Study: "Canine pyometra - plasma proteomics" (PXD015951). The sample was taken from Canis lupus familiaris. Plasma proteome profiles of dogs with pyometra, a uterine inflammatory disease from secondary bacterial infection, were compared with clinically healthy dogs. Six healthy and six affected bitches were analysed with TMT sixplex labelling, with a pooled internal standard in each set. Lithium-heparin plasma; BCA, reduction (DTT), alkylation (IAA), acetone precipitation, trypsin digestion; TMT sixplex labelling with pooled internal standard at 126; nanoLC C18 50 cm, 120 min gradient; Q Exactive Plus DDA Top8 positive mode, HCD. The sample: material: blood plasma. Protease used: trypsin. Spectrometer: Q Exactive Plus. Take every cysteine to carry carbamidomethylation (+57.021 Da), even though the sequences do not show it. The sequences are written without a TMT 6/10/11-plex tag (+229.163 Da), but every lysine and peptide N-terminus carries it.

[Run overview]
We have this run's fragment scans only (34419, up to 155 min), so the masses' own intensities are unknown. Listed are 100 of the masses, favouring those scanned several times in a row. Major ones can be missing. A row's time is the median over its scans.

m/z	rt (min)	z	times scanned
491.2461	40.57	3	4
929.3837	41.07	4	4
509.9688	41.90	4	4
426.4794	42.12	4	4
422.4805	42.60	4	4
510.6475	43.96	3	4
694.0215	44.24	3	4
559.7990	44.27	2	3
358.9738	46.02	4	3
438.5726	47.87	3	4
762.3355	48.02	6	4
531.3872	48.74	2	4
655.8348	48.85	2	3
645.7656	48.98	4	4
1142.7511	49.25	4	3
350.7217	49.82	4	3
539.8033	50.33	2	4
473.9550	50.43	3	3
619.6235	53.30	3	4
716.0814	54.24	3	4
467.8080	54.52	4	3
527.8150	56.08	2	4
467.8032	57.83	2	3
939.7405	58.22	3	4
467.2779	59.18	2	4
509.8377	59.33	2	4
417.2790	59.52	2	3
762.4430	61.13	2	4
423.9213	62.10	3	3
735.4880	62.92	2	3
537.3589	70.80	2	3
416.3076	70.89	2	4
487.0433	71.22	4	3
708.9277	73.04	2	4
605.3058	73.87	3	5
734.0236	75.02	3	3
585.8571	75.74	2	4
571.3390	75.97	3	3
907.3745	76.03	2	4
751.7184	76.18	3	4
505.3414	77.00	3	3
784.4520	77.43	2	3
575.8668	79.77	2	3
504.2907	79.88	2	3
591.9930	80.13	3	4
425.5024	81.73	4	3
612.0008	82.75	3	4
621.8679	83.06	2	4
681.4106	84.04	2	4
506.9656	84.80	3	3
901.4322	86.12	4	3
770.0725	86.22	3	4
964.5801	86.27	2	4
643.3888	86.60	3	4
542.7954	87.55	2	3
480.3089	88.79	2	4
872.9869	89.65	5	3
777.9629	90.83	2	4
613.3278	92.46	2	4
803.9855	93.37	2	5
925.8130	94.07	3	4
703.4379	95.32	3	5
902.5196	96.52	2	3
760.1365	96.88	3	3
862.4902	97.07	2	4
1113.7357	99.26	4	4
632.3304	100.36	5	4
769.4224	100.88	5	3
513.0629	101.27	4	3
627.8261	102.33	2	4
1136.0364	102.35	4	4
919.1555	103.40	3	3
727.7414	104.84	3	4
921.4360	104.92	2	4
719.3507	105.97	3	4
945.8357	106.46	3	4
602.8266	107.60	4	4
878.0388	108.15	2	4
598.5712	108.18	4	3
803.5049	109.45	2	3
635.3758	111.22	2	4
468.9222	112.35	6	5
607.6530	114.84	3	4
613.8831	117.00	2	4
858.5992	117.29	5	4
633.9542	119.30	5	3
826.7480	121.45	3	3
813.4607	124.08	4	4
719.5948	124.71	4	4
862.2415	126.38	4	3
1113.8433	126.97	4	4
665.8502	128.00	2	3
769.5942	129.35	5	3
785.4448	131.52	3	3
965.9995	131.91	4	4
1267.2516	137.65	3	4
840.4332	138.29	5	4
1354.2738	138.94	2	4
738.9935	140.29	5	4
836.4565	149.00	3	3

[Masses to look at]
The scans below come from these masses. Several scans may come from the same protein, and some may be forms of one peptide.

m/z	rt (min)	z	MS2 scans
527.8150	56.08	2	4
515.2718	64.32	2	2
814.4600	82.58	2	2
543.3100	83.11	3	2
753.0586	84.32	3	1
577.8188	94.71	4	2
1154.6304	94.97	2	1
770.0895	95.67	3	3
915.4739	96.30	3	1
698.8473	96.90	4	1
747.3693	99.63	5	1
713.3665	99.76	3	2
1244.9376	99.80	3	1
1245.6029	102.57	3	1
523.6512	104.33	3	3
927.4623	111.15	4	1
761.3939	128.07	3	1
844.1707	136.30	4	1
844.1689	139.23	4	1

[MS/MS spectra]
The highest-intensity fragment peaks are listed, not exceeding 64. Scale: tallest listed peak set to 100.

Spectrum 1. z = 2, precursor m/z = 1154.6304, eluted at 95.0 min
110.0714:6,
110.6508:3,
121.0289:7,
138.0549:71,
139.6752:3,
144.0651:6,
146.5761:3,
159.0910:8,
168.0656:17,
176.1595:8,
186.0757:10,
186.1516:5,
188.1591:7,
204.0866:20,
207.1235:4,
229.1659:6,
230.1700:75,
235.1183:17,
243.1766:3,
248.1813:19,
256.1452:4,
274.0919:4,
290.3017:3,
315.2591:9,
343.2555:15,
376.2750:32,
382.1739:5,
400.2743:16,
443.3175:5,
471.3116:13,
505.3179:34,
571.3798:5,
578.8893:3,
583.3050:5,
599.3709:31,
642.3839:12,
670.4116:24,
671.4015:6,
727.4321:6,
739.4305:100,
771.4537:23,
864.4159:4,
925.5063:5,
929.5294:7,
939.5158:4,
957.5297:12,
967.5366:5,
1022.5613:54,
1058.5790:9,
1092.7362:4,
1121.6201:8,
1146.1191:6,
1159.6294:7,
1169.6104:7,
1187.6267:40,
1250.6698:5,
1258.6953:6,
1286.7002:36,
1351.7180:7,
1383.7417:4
Explained peaks:
376.2750,y_1 +K
505.3179,y_2 +E
739.4305,y_4 +PH
925.5063,y_5 +W
1022.5613,y_6 +P
1121.6201,y_7 +V
1250.6698,y_8 +E
1351.7180,y_9 +T
343.2555,b_1 +L
400.2743,b_2 +G
471.3116,b_3 +A
599.3709,b_4 +Q
670.4116,b_5 +A
771.4537,b_6 +T
957.5297,b_7 +W
1058.5790,b_8 +T
1187.6267,b_9 +E
1286.7002,b_10 +V
1383.7417,b_11 +P
939.5158,b_7-H2O
1169.6104,b_9-H2O
315.2591,a_1
443.3175,a_3
571.3798,a_4
1159.6294,a_9
1258.6953,a_10
1146.1191,precursor-NH3^2+
207.1235,internal PH-CO
235.1183,internal PH
110.0714,immonium H
159.0910,immonium W
230.1700,cleaved tag
Proposed sequence: LGAQATWTEVPWPHEK (99%)
Protein: Hemopexin (HPX, A0A8C0T7L3)

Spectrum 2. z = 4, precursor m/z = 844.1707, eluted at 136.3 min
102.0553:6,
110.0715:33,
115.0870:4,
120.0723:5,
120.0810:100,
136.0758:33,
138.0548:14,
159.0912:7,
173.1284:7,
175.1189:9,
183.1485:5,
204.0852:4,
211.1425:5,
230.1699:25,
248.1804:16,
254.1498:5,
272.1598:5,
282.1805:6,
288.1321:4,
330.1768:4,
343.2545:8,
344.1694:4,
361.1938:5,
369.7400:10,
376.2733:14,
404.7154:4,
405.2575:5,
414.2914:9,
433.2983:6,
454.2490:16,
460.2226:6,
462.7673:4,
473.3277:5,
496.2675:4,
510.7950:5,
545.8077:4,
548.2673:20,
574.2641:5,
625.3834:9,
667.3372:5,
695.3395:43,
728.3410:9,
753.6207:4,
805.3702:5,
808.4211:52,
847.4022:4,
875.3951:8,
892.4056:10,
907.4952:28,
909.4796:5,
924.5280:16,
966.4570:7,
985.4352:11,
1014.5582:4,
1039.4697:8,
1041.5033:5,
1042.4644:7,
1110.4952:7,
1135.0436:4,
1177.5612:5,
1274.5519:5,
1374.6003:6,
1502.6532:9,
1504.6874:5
Explained peaks:
175.1189,y_1 +R
361.1938,y_2 +W
805.3702,y_6
892.4056,y_7 +S
1039.4697,y_8 +F
1110.4952,y_9 +A
1374.6003,y_11 +TY
1502.6532,y_13 +GA
985.4352,y_17^2+
1177.5612,y_21^2+
548.2673,b_3 +CSA
695.3395,b_4 +F
808.4211,b_5 +L
907.4952,b_6 +V
344.1694,y_2-NH3
875.3951,y_7-NH3
667.3372,a_4
254.1498,internal LSA-H2O
272.1598,internal LSA
110.0715,immonium H
120.0810,immonium F
136.0758,immonium Y
159.0912,immonium W
230.1699,cleaved tag
Proposed sequence: CSAFLVLSALLTDNHGATYAFSGSHYWR (99%)
Protein: Hemopexin (HPX, A0A8C0T7L3)

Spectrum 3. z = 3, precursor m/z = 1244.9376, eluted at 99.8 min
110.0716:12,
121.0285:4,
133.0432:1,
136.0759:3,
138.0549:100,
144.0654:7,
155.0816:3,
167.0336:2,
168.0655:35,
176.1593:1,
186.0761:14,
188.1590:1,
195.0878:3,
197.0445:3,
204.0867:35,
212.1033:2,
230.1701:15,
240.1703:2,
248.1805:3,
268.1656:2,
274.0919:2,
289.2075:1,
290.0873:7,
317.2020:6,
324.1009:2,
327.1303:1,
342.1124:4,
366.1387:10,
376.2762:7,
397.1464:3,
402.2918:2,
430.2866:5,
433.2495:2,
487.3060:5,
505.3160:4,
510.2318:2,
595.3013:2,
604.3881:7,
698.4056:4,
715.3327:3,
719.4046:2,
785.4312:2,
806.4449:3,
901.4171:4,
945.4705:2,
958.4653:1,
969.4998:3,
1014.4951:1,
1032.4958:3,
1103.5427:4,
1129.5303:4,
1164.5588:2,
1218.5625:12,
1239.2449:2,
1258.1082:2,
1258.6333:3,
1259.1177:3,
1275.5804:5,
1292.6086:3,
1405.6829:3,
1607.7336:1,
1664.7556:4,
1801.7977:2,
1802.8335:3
Explained peaks:
376.2762,y_1 +K
505.3160,y_2 +E
604.3881,y_3 +V
719.4046,y_4 +D
806.4449,y_5 +S
969.4998,y_6 +Y
1129.5303,y_7 +C
1292.6086,y_8 +Y
1405.6829,y_9 +L
1607.7336,y_11 +SD
1664.7556,y_12 +G
1801.7977,y_13 +H
901.4171,y_13^2+
1014.4951,y_15^2+ +LI
1258.1082,y_20^2+
317.2020,b_1 +S
430.2866,b_2 +L
487.3060,b_3 +G
698.4056,b_5 +PN
785.4312,b_6 +S
945.4705,b_7 +C
1032.4958,b_8 +S
1103.5427,b_9 +A
1218.5625,b_10 +N[Deamidated]
1275.5804,b_11 +G
1164.5588,b_21^2+
289.2075,a_1
402.2918,a_2
1239.2449,precursor-NH3^3+
212.1033,internal GPG
268.1656,internal LGP
327.1303,internal N[Deamidated]GPG
397.1464,internal HGSD
110.0716,immonium H
133.0432,immonium C(cam)
136.0759,immonium Y
230.1701,cleaved tag
Proposed sequence: SLGPNSCSAN[Deamidated]GPGLYLIHGSDLYCYSDVEK (99%)
Protein: Hemopexin (HPX, A0A8C0T7L3)

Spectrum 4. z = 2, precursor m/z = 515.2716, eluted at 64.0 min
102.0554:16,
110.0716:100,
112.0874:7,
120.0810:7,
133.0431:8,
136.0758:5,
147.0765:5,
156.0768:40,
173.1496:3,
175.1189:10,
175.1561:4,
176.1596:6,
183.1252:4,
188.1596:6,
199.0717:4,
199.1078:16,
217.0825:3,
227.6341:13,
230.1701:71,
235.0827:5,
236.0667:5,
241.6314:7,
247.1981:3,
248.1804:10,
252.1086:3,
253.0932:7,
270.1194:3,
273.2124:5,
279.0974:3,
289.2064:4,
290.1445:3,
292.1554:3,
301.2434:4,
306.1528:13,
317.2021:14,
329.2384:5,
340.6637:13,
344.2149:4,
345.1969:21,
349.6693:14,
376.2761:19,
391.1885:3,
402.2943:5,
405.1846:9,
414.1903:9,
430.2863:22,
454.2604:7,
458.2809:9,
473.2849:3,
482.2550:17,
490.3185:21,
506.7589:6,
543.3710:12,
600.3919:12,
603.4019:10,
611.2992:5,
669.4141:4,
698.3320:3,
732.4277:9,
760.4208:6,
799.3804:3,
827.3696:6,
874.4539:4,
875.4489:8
Explained peaks:
156.0768,y_1 +H
270.1194,y_2 +N
317.2021,b_1 +S
430.2863,b_2 +L
543.3710,b_3 +L
600.3919,b_4 +G
760.4208,b_5 +C
252.1086,y_2-H2O
253.0932,y_2-NH3
289.2064,a_1
402.2943,a_2
732.4277,a_5
506.7589,precursor-NH3^2+
110.0716,immonium H
133.0431,immonium C(cam)
230.1701,cleaved tag
Proposed sequence: SLLGCNH (99%)
Protein: Hemopexin (HPX, A0A8C0T7L3)

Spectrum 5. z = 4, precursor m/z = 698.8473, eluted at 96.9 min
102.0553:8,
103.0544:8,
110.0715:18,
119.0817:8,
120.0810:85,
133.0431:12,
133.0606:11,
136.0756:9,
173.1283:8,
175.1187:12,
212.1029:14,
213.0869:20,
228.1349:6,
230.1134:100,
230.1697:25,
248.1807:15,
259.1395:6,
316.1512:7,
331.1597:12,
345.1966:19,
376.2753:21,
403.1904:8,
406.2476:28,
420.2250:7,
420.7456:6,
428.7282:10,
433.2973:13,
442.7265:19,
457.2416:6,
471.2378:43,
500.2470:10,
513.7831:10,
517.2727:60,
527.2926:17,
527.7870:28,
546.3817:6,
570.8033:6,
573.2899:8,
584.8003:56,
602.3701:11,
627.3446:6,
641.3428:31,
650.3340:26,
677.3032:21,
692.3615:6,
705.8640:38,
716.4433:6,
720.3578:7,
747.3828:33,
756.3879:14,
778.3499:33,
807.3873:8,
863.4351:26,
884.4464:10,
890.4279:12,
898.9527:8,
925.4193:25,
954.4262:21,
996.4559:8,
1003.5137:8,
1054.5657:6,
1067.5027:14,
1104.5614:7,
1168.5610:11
Explained peaks:
175.1187,y_1 +R
517.2727,y_5
259.1395,y_5^2+
677.3032,y_6 +C
778.3499,y_7 +T
925.4193,y_8 +F
996.4559,y_9 +A
1067.5027,y_10 +A
650.3340,b_4
747.3828,b_5 +P
884.4464,b_6 +H
442.7265,b_6^2+
471.2378,b_7^2+ +G
584.8003,b_9^2+ +IN
641.3428,b_10^2+ +L
705.8640,b_11^2+ +E
756.3879,b_12^2+ +T
863.4351,b_14^2+ +VD
898.9527,b_15^2+ +A
403.1904,y_4-NH3
500.2470,y_5-NH3
228.1349,internal IN
316.1512,internal TVD
102.0553,immonium E
110.0715,immonium H
120.0810,immonium F
133.0431,immonium C(cam)
230.1697,cleaved tag
Proposed sequence: EFGSPHGINLETVDAAFTCPGTSR (99%)
Protein: Hemopexin (HPX, A0A8C0T7L3)

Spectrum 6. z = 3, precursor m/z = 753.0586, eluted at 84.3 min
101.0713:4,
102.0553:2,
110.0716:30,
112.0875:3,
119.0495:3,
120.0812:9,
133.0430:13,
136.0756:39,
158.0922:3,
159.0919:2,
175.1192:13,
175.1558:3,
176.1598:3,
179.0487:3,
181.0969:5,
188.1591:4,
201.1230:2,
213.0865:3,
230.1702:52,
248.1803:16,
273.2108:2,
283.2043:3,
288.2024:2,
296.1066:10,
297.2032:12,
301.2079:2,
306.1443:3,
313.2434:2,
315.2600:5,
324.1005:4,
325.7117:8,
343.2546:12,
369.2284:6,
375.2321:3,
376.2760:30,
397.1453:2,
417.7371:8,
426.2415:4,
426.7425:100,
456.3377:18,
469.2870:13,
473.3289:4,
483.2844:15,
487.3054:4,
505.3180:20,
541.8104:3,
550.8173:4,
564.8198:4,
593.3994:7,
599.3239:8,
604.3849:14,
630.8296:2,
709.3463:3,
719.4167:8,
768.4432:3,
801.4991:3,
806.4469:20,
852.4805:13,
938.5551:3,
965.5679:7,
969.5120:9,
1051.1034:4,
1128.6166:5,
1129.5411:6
Relative to scan 3, this peptide measures about 1475.64 Da lighter. Shared peaks include that scan's y_1, y_2, y_3, y_4, y_5, y_6 and y_7. Moved by the same mass, divided by the ion's charge: that scan's b_21^2+ to 426.7425 (b_6^2+ here).
Explained peaks:
376.2760,y_1 +K
505.3180,y_2 +E
604.3849,y_3 +V
719.4167,y_4 +D
806.4469,y_5 +S
969.5120,y_6 +Y
1129.5411,y_7 +C
343.2546,b_1 +L
456.3377,b_2 +I
593.3994,b_3 +H
297.2032,b_3^2+
325.7117,b_4^2+ +G
369.2284,b_5^2+ +S
852.4805,b_6 +D
426.7425,b_6^2+
965.5679,b_7 +L
483.2844,b_7^2+
1128.6166,b_8 +Y
564.8198,b_8^2+
487.3054,y_2-H2O
288.2024,b_3-H2O^2+
417.7371,b_6-H2O^2+
315.2600,a_1
296.1066,internal YC-CO
324.1005,internal YC
397.1453,internal HGSD
102.0553,immonium E
110.0716,immonium H
133.0430,immonium C(cam)
136.0756,immonium Y
230.1702,cleaved tag
Proposed sequence: LIHGSDLYCYSDVEK (99%)
Protein: Hemopexin (HPX, A0A8C0T7L3)

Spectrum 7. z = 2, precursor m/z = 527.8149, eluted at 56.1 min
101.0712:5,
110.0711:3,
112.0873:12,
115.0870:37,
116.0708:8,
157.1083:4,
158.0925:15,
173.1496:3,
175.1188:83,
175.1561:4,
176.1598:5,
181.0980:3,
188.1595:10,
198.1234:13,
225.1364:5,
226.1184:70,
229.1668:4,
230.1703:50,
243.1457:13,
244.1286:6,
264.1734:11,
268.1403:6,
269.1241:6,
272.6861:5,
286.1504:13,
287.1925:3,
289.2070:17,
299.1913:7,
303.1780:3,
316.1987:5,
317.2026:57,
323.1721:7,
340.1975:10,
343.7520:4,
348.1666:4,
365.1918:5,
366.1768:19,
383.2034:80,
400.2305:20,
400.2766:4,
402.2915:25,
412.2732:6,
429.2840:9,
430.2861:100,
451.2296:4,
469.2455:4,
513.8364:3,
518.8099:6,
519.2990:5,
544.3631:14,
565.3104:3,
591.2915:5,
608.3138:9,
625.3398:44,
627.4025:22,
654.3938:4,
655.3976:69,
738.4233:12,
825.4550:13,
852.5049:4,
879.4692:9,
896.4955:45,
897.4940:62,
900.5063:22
Explained peaks:
175.1188,y_1 +R
303.1780,y_2 +Q
400.2305,y_3 +P
625.3398,y_5 +PQ
738.4233,y_6 +L
317.2026,b_1 +S
430.2861,b_2 +L
655.3976,b_4 +PQ
157.1083,y_1-H2O
158.0925,y_1-NH3
286.1504,y_2-NH3
383.2034,y_3-NH3
608.3138,y_5-NH3
412.2732,b_2-H2O
289.2070,a_1
402.2915,a_2
627.4025,a_4
518.8099,precursor-H2O^2+
519.2990,precursor-NH3^2+
198.1234,internal PQ-CO
226.1184,internal PQ
323.1721,internal PQP
451.2296,internal PQPQ
101.0712,immonium Q
112.0873,immonium R-NH3
230.1703,cleaved tag
Proposed sequence: SLPQPQR (70%)
Protein: Hemopexin (HPX, A0A8C0T7L3), if the peptide is right

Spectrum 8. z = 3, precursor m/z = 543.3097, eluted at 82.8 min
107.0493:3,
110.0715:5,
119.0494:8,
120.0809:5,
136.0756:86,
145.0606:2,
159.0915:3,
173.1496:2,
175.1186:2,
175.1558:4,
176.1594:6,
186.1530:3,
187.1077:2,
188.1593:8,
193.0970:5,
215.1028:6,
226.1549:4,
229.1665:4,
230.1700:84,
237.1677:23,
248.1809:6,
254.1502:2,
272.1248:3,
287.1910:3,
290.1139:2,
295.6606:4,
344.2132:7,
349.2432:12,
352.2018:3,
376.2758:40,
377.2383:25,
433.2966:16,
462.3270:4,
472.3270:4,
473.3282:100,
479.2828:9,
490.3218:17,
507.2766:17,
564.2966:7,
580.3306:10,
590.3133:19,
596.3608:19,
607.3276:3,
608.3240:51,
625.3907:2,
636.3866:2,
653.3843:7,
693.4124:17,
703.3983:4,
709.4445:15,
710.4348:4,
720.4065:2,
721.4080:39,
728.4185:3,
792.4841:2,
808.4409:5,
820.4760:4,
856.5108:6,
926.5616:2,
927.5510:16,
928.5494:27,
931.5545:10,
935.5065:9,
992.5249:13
Explained peaks:
376.2758,y_1 +K
473.3282,y_2 +P
237.1677,y_2^2+
636.3866,y_3 +Y
693.4124,y_4 +G
808.4409,y_5 +D
287.1910,b_1 +G
344.2132,b_2 +G
507.2766,b_3 +Y
608.3240,b_4 +T
721.4080,b_5 +L
820.4760,b_6 +V
935.5065,b_7 +D
992.5249,b_8 +G
590.3133,b_4-H2O
703.3983,b_5-H2O
479.2828,a_3
580.3306,a_4
792.4841,a_6
187.1077,internal VD-CO
215.1028,internal VD
272.1248,internal VDG
136.0756,immonium Y
230.1700,cleaved tag
Proposed sequence: GGYTLVDGYPK (99%)
Protein: Hemopexin (HPX, A0A8C0T7L3)

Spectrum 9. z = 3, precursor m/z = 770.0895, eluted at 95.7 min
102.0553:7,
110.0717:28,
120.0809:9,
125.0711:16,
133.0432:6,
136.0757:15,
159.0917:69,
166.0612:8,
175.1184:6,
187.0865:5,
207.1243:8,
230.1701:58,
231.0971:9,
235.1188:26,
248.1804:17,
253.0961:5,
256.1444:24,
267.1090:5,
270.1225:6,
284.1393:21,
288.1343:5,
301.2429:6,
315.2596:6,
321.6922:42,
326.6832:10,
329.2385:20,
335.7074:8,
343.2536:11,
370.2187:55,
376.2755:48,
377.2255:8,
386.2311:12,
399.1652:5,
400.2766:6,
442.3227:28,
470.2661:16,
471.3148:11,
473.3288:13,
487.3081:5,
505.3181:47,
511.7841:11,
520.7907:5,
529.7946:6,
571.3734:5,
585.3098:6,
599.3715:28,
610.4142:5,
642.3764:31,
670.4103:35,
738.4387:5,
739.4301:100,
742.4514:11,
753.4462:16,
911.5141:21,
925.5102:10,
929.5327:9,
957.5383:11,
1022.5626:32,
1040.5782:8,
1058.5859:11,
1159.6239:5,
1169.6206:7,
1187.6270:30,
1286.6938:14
Same neutral mass as scan 1, in a different charge state. Shared peaks include that scan's b_8, b_9, b_10, y_1, y_2, y_4, y_5 and y_6.
Explained peaks:
376.2755,y_1 +K
505.3181,y_2 +E
642.3764,y_3 +H
321.6922,y_3^2+
739.4301,y_4 +P
370.2187,y_4^2+
925.5102,y_5 +W
1022.5626,y_6 +P
511.7841,y_6^2+
343.2536,b_1 +L
400.2766,b_2 +G
471.3148,b_3 +A
599.3715,b_4 +Q
670.4103,b_5 +A
957.5383,b_7 +TW
1058.5859,b_8 +T
1187.6270,b_9 +E
1286.6938,b_10 +V
487.3081,y_2-H2O
753.4462,b_6-H2O
1040.5782,b_8-H2O
1169.6206,b_9-H2O
315.2596,a_1
571.3734,a_4
1159.6239,a_9
207.1243,internal PH-CO
231.0971,internal TE
235.1188,internal PH
256.1444,internal PW-CO
267.1090,internal HE
270.1225,internal TW-H2O
284.1393,internal PW
288.1343,internal TW
102.0553,immonium E
110.0717,immonium H
159.0917,immonium W
230.1701,cleaved tag
Proposed sequence: LGAQATWTEVPWPHEK (99%)
Protein: Hemopexin (HPX, A0A8C0T7L3)

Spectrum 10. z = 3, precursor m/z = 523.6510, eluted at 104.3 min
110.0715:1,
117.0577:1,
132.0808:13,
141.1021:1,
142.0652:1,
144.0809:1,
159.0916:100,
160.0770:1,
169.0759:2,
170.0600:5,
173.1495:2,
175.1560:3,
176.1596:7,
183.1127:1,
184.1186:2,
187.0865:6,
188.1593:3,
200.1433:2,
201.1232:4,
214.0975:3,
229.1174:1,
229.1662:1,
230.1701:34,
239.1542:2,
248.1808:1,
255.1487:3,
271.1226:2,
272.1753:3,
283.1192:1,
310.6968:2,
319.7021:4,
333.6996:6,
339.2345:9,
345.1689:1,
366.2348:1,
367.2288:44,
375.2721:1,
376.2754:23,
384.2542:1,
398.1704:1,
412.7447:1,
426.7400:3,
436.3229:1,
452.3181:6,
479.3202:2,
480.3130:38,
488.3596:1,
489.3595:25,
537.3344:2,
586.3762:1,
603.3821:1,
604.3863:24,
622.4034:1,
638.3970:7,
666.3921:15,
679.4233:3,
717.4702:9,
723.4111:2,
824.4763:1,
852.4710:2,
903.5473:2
Explained peaks:
376.2754,y_1 +K
489.3595,y_2 +L
604.3863,y_3 +D
717.4702,y_4 +L
903.5473,y_5 +W
367.2288,b_1 +H
184.1186,b_1^2+
480.3130,b_2 +L
666.3921,b_3 +W
333.6996,b_3^2+
852.4710,b_4 +W
426.7400,b_4^2+
586.3762,y_3-H2O
339.2345,a_1
452.3181,a_2
638.3970,a_3
824.4763,a_4
201.1232,internal LD-CO
229.1174,internal LD
110.0715,immonium H
159.0916,immonium W
230.1701,cleaved tag
Proposed sequence: HLWWLDLK (99%)
Protein: Hemopexin (HPX, A0A8C0T7L3)

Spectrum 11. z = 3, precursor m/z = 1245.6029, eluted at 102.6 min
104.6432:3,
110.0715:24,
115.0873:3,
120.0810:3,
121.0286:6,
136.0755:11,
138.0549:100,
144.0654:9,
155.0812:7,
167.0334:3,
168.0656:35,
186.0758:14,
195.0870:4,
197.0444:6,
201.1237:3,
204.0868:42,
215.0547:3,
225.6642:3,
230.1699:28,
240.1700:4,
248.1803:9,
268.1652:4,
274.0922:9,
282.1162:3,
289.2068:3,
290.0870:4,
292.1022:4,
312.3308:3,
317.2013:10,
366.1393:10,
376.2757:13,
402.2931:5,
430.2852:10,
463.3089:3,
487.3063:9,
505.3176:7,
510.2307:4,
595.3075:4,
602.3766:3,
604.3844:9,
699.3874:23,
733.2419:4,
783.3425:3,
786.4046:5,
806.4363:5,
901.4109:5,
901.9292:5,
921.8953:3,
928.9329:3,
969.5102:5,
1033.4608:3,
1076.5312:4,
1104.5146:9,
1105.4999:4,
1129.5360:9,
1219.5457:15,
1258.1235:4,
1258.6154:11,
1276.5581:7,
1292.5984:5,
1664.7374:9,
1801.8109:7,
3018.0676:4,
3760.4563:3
Explained peaks:
376.2757,y_1 +K
505.3176,y_2 +E
604.3844,y_3 +V
806.4363,y_5 +SD
969.5102,y_6 +Y
1129.5360,y_7 +C
1292.5984,y_8 +Y
1664.7374,y_12
1801.8109,y_13 +H
901.4109,y_13^2+
1258.1235,y_20^2+
317.2013,b_1 +S
430.2852,b_2 +L
487.3063,b_3 +G
699.3874,b_5 +PN[Deamidated]
786.4046,b_6 +S
1104.5146,b_9 +CSA
289.2068,a_1
402.2931,a_2
268.1652,internal LGP
282.1162,internal HGS
110.0715,immonium H
136.0755,immonium Y
230.1699,cleaved tag
1258.6154,y_20^2+ isotope
Proposed sequence: SLGPN[Deamidated]SCSANGPGLYLIHGSDLYCYSDVEK with an M+2 precursor (90%)
Protein: Hemopexin (HPX, A0A8C0T7L3)

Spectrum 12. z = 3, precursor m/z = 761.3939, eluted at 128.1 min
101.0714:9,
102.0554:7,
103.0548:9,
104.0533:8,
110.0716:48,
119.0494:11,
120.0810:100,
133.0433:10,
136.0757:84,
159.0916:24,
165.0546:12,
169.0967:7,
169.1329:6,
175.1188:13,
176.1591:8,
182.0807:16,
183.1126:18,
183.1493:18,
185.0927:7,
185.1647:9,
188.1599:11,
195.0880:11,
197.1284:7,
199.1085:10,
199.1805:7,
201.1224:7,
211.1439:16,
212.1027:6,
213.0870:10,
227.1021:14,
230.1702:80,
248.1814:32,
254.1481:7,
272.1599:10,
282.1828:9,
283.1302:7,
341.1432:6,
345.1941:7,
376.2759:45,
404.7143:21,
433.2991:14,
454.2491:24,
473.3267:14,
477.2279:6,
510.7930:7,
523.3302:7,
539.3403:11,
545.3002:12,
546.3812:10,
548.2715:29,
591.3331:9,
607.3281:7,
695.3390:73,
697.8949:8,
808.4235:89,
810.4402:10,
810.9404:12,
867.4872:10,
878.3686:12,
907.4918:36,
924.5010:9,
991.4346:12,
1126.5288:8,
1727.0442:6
Against scan 2, the neutral mass is about 1091.49 Da lighter. The peaks in common include scan 2's b_3, b_4, b_5 and b_6.
Explained peaks:
182.0807,y_1 +Y
283.1302,y_2 +T
878.3686,y_8
991.4346,y_9 +L
477.2279,b_2 +CS
548.2715,b_3 +A
695.3390,b_4 +F
808.4235,b_5 +L
907.4918,b_6 +V
183.1126,internal LS-H2O
195.0880,internal HG
201.1224,internal LS
254.1481,internal LSA-H2O
272.1599,internal LSA
110.0716,immonium H
120.0810,immonium F
133.0433,immonium C(cam)
136.0757,immonium Y
230.1702,cleaved tag
Proposed sequence: CSAFLVLSALLTDNHGATY (99%)
Protein: Hemopexin (HPX, A0A8C0T7L3)

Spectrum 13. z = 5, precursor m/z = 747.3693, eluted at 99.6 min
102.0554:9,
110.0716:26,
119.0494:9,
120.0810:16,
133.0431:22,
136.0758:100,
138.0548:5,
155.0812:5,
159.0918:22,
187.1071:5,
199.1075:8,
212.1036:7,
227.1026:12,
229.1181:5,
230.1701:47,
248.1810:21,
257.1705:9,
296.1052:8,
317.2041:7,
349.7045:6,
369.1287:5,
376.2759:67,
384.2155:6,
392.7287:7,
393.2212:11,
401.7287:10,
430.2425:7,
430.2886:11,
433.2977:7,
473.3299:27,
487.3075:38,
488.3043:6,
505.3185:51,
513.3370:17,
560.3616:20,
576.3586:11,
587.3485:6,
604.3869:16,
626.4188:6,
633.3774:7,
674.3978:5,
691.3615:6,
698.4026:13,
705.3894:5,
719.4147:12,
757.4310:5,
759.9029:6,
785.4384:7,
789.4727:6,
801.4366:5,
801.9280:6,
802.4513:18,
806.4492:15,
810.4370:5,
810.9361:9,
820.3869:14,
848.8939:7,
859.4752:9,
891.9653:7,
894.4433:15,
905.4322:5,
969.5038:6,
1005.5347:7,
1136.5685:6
Explained peaks:
376.2759,y_1 +K
505.3185,y_2 +E
604.3869,y_3 +V
719.4147,y_4 +D
806.4492,y_5 +S
969.5038,y_6 +Y
317.2041,b_1 +S
430.2886,b_2 +L
487.3075,b_3 +G
698.4026,b_5 +PN
785.4384,b_6 +S
155.0812,internal GP
212.1036,internal PN
229.1181,internal DL
102.0554,immonium E
110.0716,immonium H
133.0431,immonium C(cam)
136.0758,immonium Y
230.1701,cleaved tag
Proposed sequence: SLGPNSCSANGPGLYLIHGSDLYCYSDVEK with an M+1 precursor (65%); SLGPNSCSAN[Deamidated]GPGLYLIHGSDLYCYSDVEK (20%)
A deamidated peptide is hard to tell from a heavier isotope of the unmodified one.
Protein: Hemopexin (HPX, A0A8C0T7L3)

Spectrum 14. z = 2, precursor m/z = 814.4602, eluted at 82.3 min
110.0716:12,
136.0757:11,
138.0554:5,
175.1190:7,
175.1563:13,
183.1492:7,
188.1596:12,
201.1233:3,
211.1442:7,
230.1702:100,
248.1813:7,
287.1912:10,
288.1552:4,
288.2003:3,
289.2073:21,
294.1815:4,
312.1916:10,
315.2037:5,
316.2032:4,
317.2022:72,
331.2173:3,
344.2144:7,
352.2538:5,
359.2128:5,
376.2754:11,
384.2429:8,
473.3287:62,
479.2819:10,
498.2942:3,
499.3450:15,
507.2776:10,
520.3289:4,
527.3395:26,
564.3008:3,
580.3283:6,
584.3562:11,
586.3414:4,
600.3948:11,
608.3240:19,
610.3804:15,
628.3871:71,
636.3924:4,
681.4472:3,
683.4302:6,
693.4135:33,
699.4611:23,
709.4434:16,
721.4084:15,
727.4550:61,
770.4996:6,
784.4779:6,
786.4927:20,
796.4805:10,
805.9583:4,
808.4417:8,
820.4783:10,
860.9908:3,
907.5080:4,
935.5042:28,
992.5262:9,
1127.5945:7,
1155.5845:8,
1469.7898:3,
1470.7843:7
The same neutral mass as scan 8, in a different charge state. The peaks in common include scan 8's b_6, b_7, b_8, y_1, y_2, y_3, y_4 and y_5.
Explained peaks:
376.2754,y_1 +K
473.3287,y_2 +P
636.3924,y_3 +Y
693.4135,y_4 +G
808.4417,y_5 +D
907.5080,y_6 +V
287.1912,b_1 +G
344.2144,b_2 +G
507.2776,b_3 +Y
608.3240,b_4 +T
721.4084,b_5 +L
820.4783,b_6 +V
935.5042,b_7 +D
992.5262,b_8 +G
1155.5845,b_9 +Y
479.2819,a_3
580.3283,a_4
1127.5945,a_9
136.0757,immonium Y
230.1702,cleaved tag
Proposed sequence: GGYTLVDGYPK (99%)
Protein: Hemopexin (HPX, A0A8C0T7L3)

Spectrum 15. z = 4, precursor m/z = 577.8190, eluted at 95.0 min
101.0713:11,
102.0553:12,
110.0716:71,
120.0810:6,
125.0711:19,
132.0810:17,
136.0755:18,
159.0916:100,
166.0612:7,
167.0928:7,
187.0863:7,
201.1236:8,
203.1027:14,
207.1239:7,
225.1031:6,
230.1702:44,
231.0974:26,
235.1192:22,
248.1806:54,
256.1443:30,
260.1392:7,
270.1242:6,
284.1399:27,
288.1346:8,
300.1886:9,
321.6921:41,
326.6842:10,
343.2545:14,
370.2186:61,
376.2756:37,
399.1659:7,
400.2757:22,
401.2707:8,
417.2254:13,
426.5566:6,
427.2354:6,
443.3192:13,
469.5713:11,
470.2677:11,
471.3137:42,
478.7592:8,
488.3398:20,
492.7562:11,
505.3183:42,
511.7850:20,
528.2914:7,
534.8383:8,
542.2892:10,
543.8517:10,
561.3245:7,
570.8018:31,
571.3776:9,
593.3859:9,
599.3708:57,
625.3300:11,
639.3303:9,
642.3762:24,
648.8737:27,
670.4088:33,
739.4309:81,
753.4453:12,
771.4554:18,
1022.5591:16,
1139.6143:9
The same neutral mass as scan 9, in a different charge state. Recurring here: scan 9's y_1, y_2, y_3, y_3^2+, y_4, y_4^2+, y_6 and y_6^2+.
Explained peaks:
376.2756,y_1 +K
505.3183,y_2 +E
642.3762,y_3 +H
321.6921,y_3^2+
739.4309,y_4 +P
370.2186,y_4^2+
1022.5591,y_6 +PW
511.7850,y_6^2+
561.3245,y_7^2+ +V
343.2545,b_1 +L
400.2757,b_2 +G
471.3137,b_3 +A
599.3708,b_4 +Q
670.4088,b_5 +A
771.4554,b_6 +T
753.4453,b_6-H2O
443.3192,a_3
571.3776,a_4
203.1027,internal TE-CO
207.1239,internal PH-CO
231.0974,internal TE
235.1192,internal PH
256.1443,internal PW-CO
260.1392,internal TW-CO
270.1242,internal TW-H2O
284.1399,internal PW
288.1346,internal TW
101.0713,immonium Q
102.0553,immonium E
110.0716,immonium H
159.0916,immonium W
230.1702,cleaved tag
Proposed sequence: LGAQATWTEVPWPHEK (99%)
Protein: Hemopexin (HPX, A0A8C0T7L3)

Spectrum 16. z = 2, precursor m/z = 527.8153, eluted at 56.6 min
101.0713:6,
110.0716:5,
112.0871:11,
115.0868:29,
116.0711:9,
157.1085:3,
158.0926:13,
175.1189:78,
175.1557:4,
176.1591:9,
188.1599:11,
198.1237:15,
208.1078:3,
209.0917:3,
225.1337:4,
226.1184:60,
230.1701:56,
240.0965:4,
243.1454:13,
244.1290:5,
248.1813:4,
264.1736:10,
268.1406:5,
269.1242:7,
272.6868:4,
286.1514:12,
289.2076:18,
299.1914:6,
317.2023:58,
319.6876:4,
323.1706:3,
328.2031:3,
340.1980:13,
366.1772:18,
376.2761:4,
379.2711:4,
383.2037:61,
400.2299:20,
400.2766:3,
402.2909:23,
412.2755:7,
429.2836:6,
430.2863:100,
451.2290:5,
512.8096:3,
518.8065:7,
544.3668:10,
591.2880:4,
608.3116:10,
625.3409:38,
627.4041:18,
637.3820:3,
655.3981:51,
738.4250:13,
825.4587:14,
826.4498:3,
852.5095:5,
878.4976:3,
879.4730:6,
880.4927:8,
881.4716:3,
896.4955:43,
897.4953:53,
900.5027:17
Explained peaks:
175.1189,y_1 +R
400.2299,y_3 +PQ
625.3409,y_5 +PQ
738.4250,y_6 +L
317.2023,b_1 +S
430.2863,b_2 +L
655.3981,b_4 +PQ
157.1085,y_1-H2O
158.0926,y_1-NH3
286.1514,y_2-NH3
383.2037,y_3-NH3
608.3116,y_5-NH3
412.2755,b_2-H2O
637.3820,b_4-H2O
289.2076,a_1
402.2909,a_2
627.4041,a_4
518.8065,precursor-H2O^2+
198.1237,internal PQ-CO
226.1184,internal PQ
323.1706,internal PQP
451.2290,internal PQPQ
101.0713,immonium Q
112.0871,immonium R-NH3
230.1701,cleaved tag
Proposed sequence: SLPQPQR (25%)
Protein: Hemopexin (HPX, A0A8C0T7L3), if the peptide is right

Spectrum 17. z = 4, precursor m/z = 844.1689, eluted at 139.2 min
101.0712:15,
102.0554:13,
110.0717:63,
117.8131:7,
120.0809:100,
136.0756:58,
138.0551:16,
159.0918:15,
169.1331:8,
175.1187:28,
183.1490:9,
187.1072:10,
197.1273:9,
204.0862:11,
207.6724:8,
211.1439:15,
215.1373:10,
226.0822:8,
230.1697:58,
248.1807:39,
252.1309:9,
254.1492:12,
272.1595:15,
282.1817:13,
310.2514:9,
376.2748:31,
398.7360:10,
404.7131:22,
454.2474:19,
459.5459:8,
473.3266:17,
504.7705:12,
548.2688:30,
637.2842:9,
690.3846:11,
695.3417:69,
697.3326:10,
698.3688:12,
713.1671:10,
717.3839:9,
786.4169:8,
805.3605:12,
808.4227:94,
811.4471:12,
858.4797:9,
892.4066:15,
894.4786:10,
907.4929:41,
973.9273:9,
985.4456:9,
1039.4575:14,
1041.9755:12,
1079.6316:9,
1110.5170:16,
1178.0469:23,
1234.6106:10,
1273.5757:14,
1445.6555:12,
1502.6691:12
Same precursor as scan 2, but 3 min later. Shared peaks include scan 2's b_6, y_1, y_6, y_7, y_8, y_9, y_13 and y_17^2+.
Explained peaks:
175.1187,y_1 +R
805.3605,y_6
892.4066,y_7 +S
1039.4575,y_8 +F
1110.5170,y_9 +A
1273.5757,y_10 +Y
637.2842,y_10^2+
1445.6555,y_12 +AT
1502.6691,y_13 +G
985.4456,y_17^2+
1041.9755,y_18^2+ +L
548.2688,b_3 +CSA
695.3417,b_4 +F
808.4227,b_5 +L
907.4929,b_6 +V
197.1273,internal LT-H2O
215.1373,internal LT
254.1492,internal LSA-H2O
272.1595,internal LSA
110.0717,immonium H
120.0809,immonium F
136.0756,immonium Y
159.0918,immonium W
230.1697,cleaved tag
Proposed sequence: CSAFLVLSALLTDNHGATYAFSGSHYWR (99%)
Protein: Hemopexin (HPX, A0A8C0T7L3)

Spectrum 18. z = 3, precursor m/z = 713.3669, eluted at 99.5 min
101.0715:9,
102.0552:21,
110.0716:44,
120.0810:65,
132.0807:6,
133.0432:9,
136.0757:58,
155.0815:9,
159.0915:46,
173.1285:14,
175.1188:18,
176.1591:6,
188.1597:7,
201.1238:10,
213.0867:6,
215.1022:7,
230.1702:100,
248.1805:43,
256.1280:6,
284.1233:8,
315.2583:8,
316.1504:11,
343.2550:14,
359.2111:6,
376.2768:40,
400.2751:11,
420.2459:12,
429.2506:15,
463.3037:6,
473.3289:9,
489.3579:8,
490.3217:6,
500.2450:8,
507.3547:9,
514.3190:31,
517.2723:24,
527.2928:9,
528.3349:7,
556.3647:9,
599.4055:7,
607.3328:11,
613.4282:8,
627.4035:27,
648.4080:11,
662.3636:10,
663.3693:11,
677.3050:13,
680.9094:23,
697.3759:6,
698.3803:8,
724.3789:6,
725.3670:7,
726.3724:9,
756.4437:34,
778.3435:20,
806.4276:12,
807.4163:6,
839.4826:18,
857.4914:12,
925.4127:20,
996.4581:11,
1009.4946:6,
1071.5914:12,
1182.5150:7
Relative to scan 5, the neutral mass is about 654.28 Da lighter. Shared peaks include scan 5's y_1, y_5, y_6, y_7, y_8 and y_9.
Explained peaks:
175.1188,y_1 +R
517.2723,y_5
677.3050,y_6 +C
778.3435,y_7 +T
925.4127,y_8 +F
996.4581,y_9 +A
1182.5150,y_11 +DA
400.2751,b_2 +GI
514.3190,b_3 +N
627.4035,b_4 +L
756.4437,b_5 +E
857.4914,b_6 +T
1071.5914,b_8 +VD
500.2450,y_5-NH3
839.4826,b_6-H2O
599.4055,a_4
256.1280,internal PGT
316.1504,internal TVD
102.0552,immonium E
120.0810,immonium F
133.0432,immonium C(cam)
230.1702,cleaved tag
Proposed sequence: GINLETVDAAFTCPGTSR (98%)
Protein: Hemopexin (HPX, A0A8C0T7L3)

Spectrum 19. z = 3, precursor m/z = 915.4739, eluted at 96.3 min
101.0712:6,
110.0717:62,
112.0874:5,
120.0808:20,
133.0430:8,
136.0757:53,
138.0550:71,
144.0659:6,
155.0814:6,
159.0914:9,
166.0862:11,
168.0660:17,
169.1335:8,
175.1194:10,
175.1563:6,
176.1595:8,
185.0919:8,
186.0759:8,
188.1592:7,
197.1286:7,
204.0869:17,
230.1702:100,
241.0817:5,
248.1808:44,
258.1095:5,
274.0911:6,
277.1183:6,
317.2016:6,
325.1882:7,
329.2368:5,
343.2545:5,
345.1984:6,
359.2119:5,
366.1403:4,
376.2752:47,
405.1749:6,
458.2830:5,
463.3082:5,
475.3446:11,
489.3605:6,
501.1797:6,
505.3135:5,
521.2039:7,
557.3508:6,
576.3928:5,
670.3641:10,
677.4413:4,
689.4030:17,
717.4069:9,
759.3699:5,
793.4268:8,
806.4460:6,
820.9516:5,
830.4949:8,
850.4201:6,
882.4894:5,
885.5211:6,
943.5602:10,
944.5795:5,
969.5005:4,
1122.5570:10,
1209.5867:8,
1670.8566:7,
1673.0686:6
Against scan 6, the neutral mass is about 487.25 Da heavier. The peaks in common include that scan's y_1, y_2, y_5 and y_6. Moved by the same mass, divided by the ion's charge: that scan's b_1 to 830.4949 (b_6 here), b_6^2+ to 670.3641 (b_11^2+ here).
Explained peaks:
376.2752,y_1 +K
505.3135,y_2 +E
806.4460,y_5 +SDV
969.5005,y_6 +Y
717.4069,b_5
830.4949,b_6 +L
670.3641,b_11^2+
110.0717,immonium H
133.0430,immonium C(cam)
136.0757,immonium Y
230.1702,cleaved tag
Proposed sequence: GPGLYLIHGSDLYCYSDVEK (65%)
Protein: Hemopexin (HPX, A0A8C0T7L3), if the peptide is right

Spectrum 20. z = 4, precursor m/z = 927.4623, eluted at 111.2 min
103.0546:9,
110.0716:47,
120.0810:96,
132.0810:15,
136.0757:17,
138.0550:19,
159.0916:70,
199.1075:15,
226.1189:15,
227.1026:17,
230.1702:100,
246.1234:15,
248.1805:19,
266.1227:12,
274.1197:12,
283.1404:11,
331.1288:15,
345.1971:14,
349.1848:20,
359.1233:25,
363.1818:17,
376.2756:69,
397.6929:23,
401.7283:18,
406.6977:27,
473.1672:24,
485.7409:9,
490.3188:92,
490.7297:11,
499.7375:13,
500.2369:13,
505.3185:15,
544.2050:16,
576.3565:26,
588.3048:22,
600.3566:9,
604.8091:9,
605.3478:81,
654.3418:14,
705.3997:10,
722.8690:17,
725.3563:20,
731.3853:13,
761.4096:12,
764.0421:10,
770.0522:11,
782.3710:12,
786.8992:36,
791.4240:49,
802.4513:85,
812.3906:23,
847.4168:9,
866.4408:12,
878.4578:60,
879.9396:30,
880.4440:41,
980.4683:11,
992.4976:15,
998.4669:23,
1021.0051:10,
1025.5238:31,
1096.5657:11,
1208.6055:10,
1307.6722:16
Explained peaks:
376.2756,y_1 +K
490.3188,y_2 +N
605.3478,y_3 +D
791.4240,y_4 +W
878.4578,y_5 +S
1025.5238,y_6 +F
1096.5657,y_7 +A
345.1971,b_1 +D
725.3563,b_4 +GWH
363.1818,b_4^2+
812.3906,b_5 +S
406.6977,b_5^2+
998.4669,b_6 +W
499.7375,b_6^2+
1208.6055,b_8 +PI
604.8091,b_8^2+
1307.6722,b_9 +V
654.3418,b_9^2+
722.8690,b_10^2+ +H
786.8992,b_11^2+ +Q
879.9396,b_12^2+ +W
992.4976,b_14^2+ +PQ
1021.0051,b_15^2+ +G
847.4168,b_20^3+
397.6929,b_5-H2O^2+
490.7297,b_6-H2O^2+
226.1189,internal PQ
246.1234,internal SW-CO
266.1227,internal HQ
274.1197,internal SW
283.1404,internal PQG
500.2369,internal PSTVD
761.4096,internal PIVHQW
110.0716,immonium H
120.0810,immonium F
159.0916,immonium W
230.1702,cleaved tag
880.4440,b_12^2+ isotope
Proposed sequence: DGWHSWPIVHQWPQGPSTVDAAFSWDNK (99%)
Protein: Hemopexin (HPX, A0A8C0T7L3)

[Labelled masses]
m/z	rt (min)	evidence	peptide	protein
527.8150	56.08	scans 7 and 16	SLPQPQR (uncertain)	HPX, if the peptide is right
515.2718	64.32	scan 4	SLLGCNH	HPX
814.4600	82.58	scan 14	GGYTLVDGYPK	HPX
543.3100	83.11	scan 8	GGYTLVDGYPK	HPX
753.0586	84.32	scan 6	LIHGSDLYCYSDVEK	HPX
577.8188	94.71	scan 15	LGAQATWTEVPWPHEK	HPX
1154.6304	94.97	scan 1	LGAQATWTEVPWPHEK	HPX
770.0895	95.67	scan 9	LGAQATWTEVPWPHEK	HPX
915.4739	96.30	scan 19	GPGLYLIHGSDLYCYSDVEK (uncertain)	HPX, if the peptide is right
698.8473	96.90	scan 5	EFGSPHGINLETVDAAFTCPGTSR	HPX
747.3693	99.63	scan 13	SLGPNSCSANGPGLYLIHGSDLYCYSDVEK with an M+1 precursor (uncertain)	HPX
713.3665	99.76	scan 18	GINLETVDAAFTCPGTSR	HPX
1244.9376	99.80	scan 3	SLGPNSCSAN[Deamidated]GPGLYLIHGSDLYCYSDVEK	HPX
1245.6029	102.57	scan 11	SLGPN[Deamidated]SCSANGPGLYLIHGSDLYCYSDVEK with an M+2 precursor	HPX
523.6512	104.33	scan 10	HLWWLDLK	HPX
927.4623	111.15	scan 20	DGWHSWPIVHQWPQGPSTVDAAFSWDNK	HPX
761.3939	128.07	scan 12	CSAFLVLSALLTDNHGATY	HPX
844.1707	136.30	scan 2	CSAFLVLSALLTDNHGATYAFSGSHYWR	HPX
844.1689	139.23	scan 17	CSAFLVLSALLTDNHGATYAFSGSHYWR	HPX

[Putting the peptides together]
- Scans 1, 2, 3, 4, 5, 6, 8, 9, 10, 11, 12, 13, 14, 15, 17, 18 and 20: 11 peptides of Hemopexin (HPX, A0A8C0T7L3). These scans cover residues 253-280, 286-313, 329-339, 344-367, 375-398, 408-437 and 452-458 of its 458 residues. Scans 7, 16 and 19 may belong here too.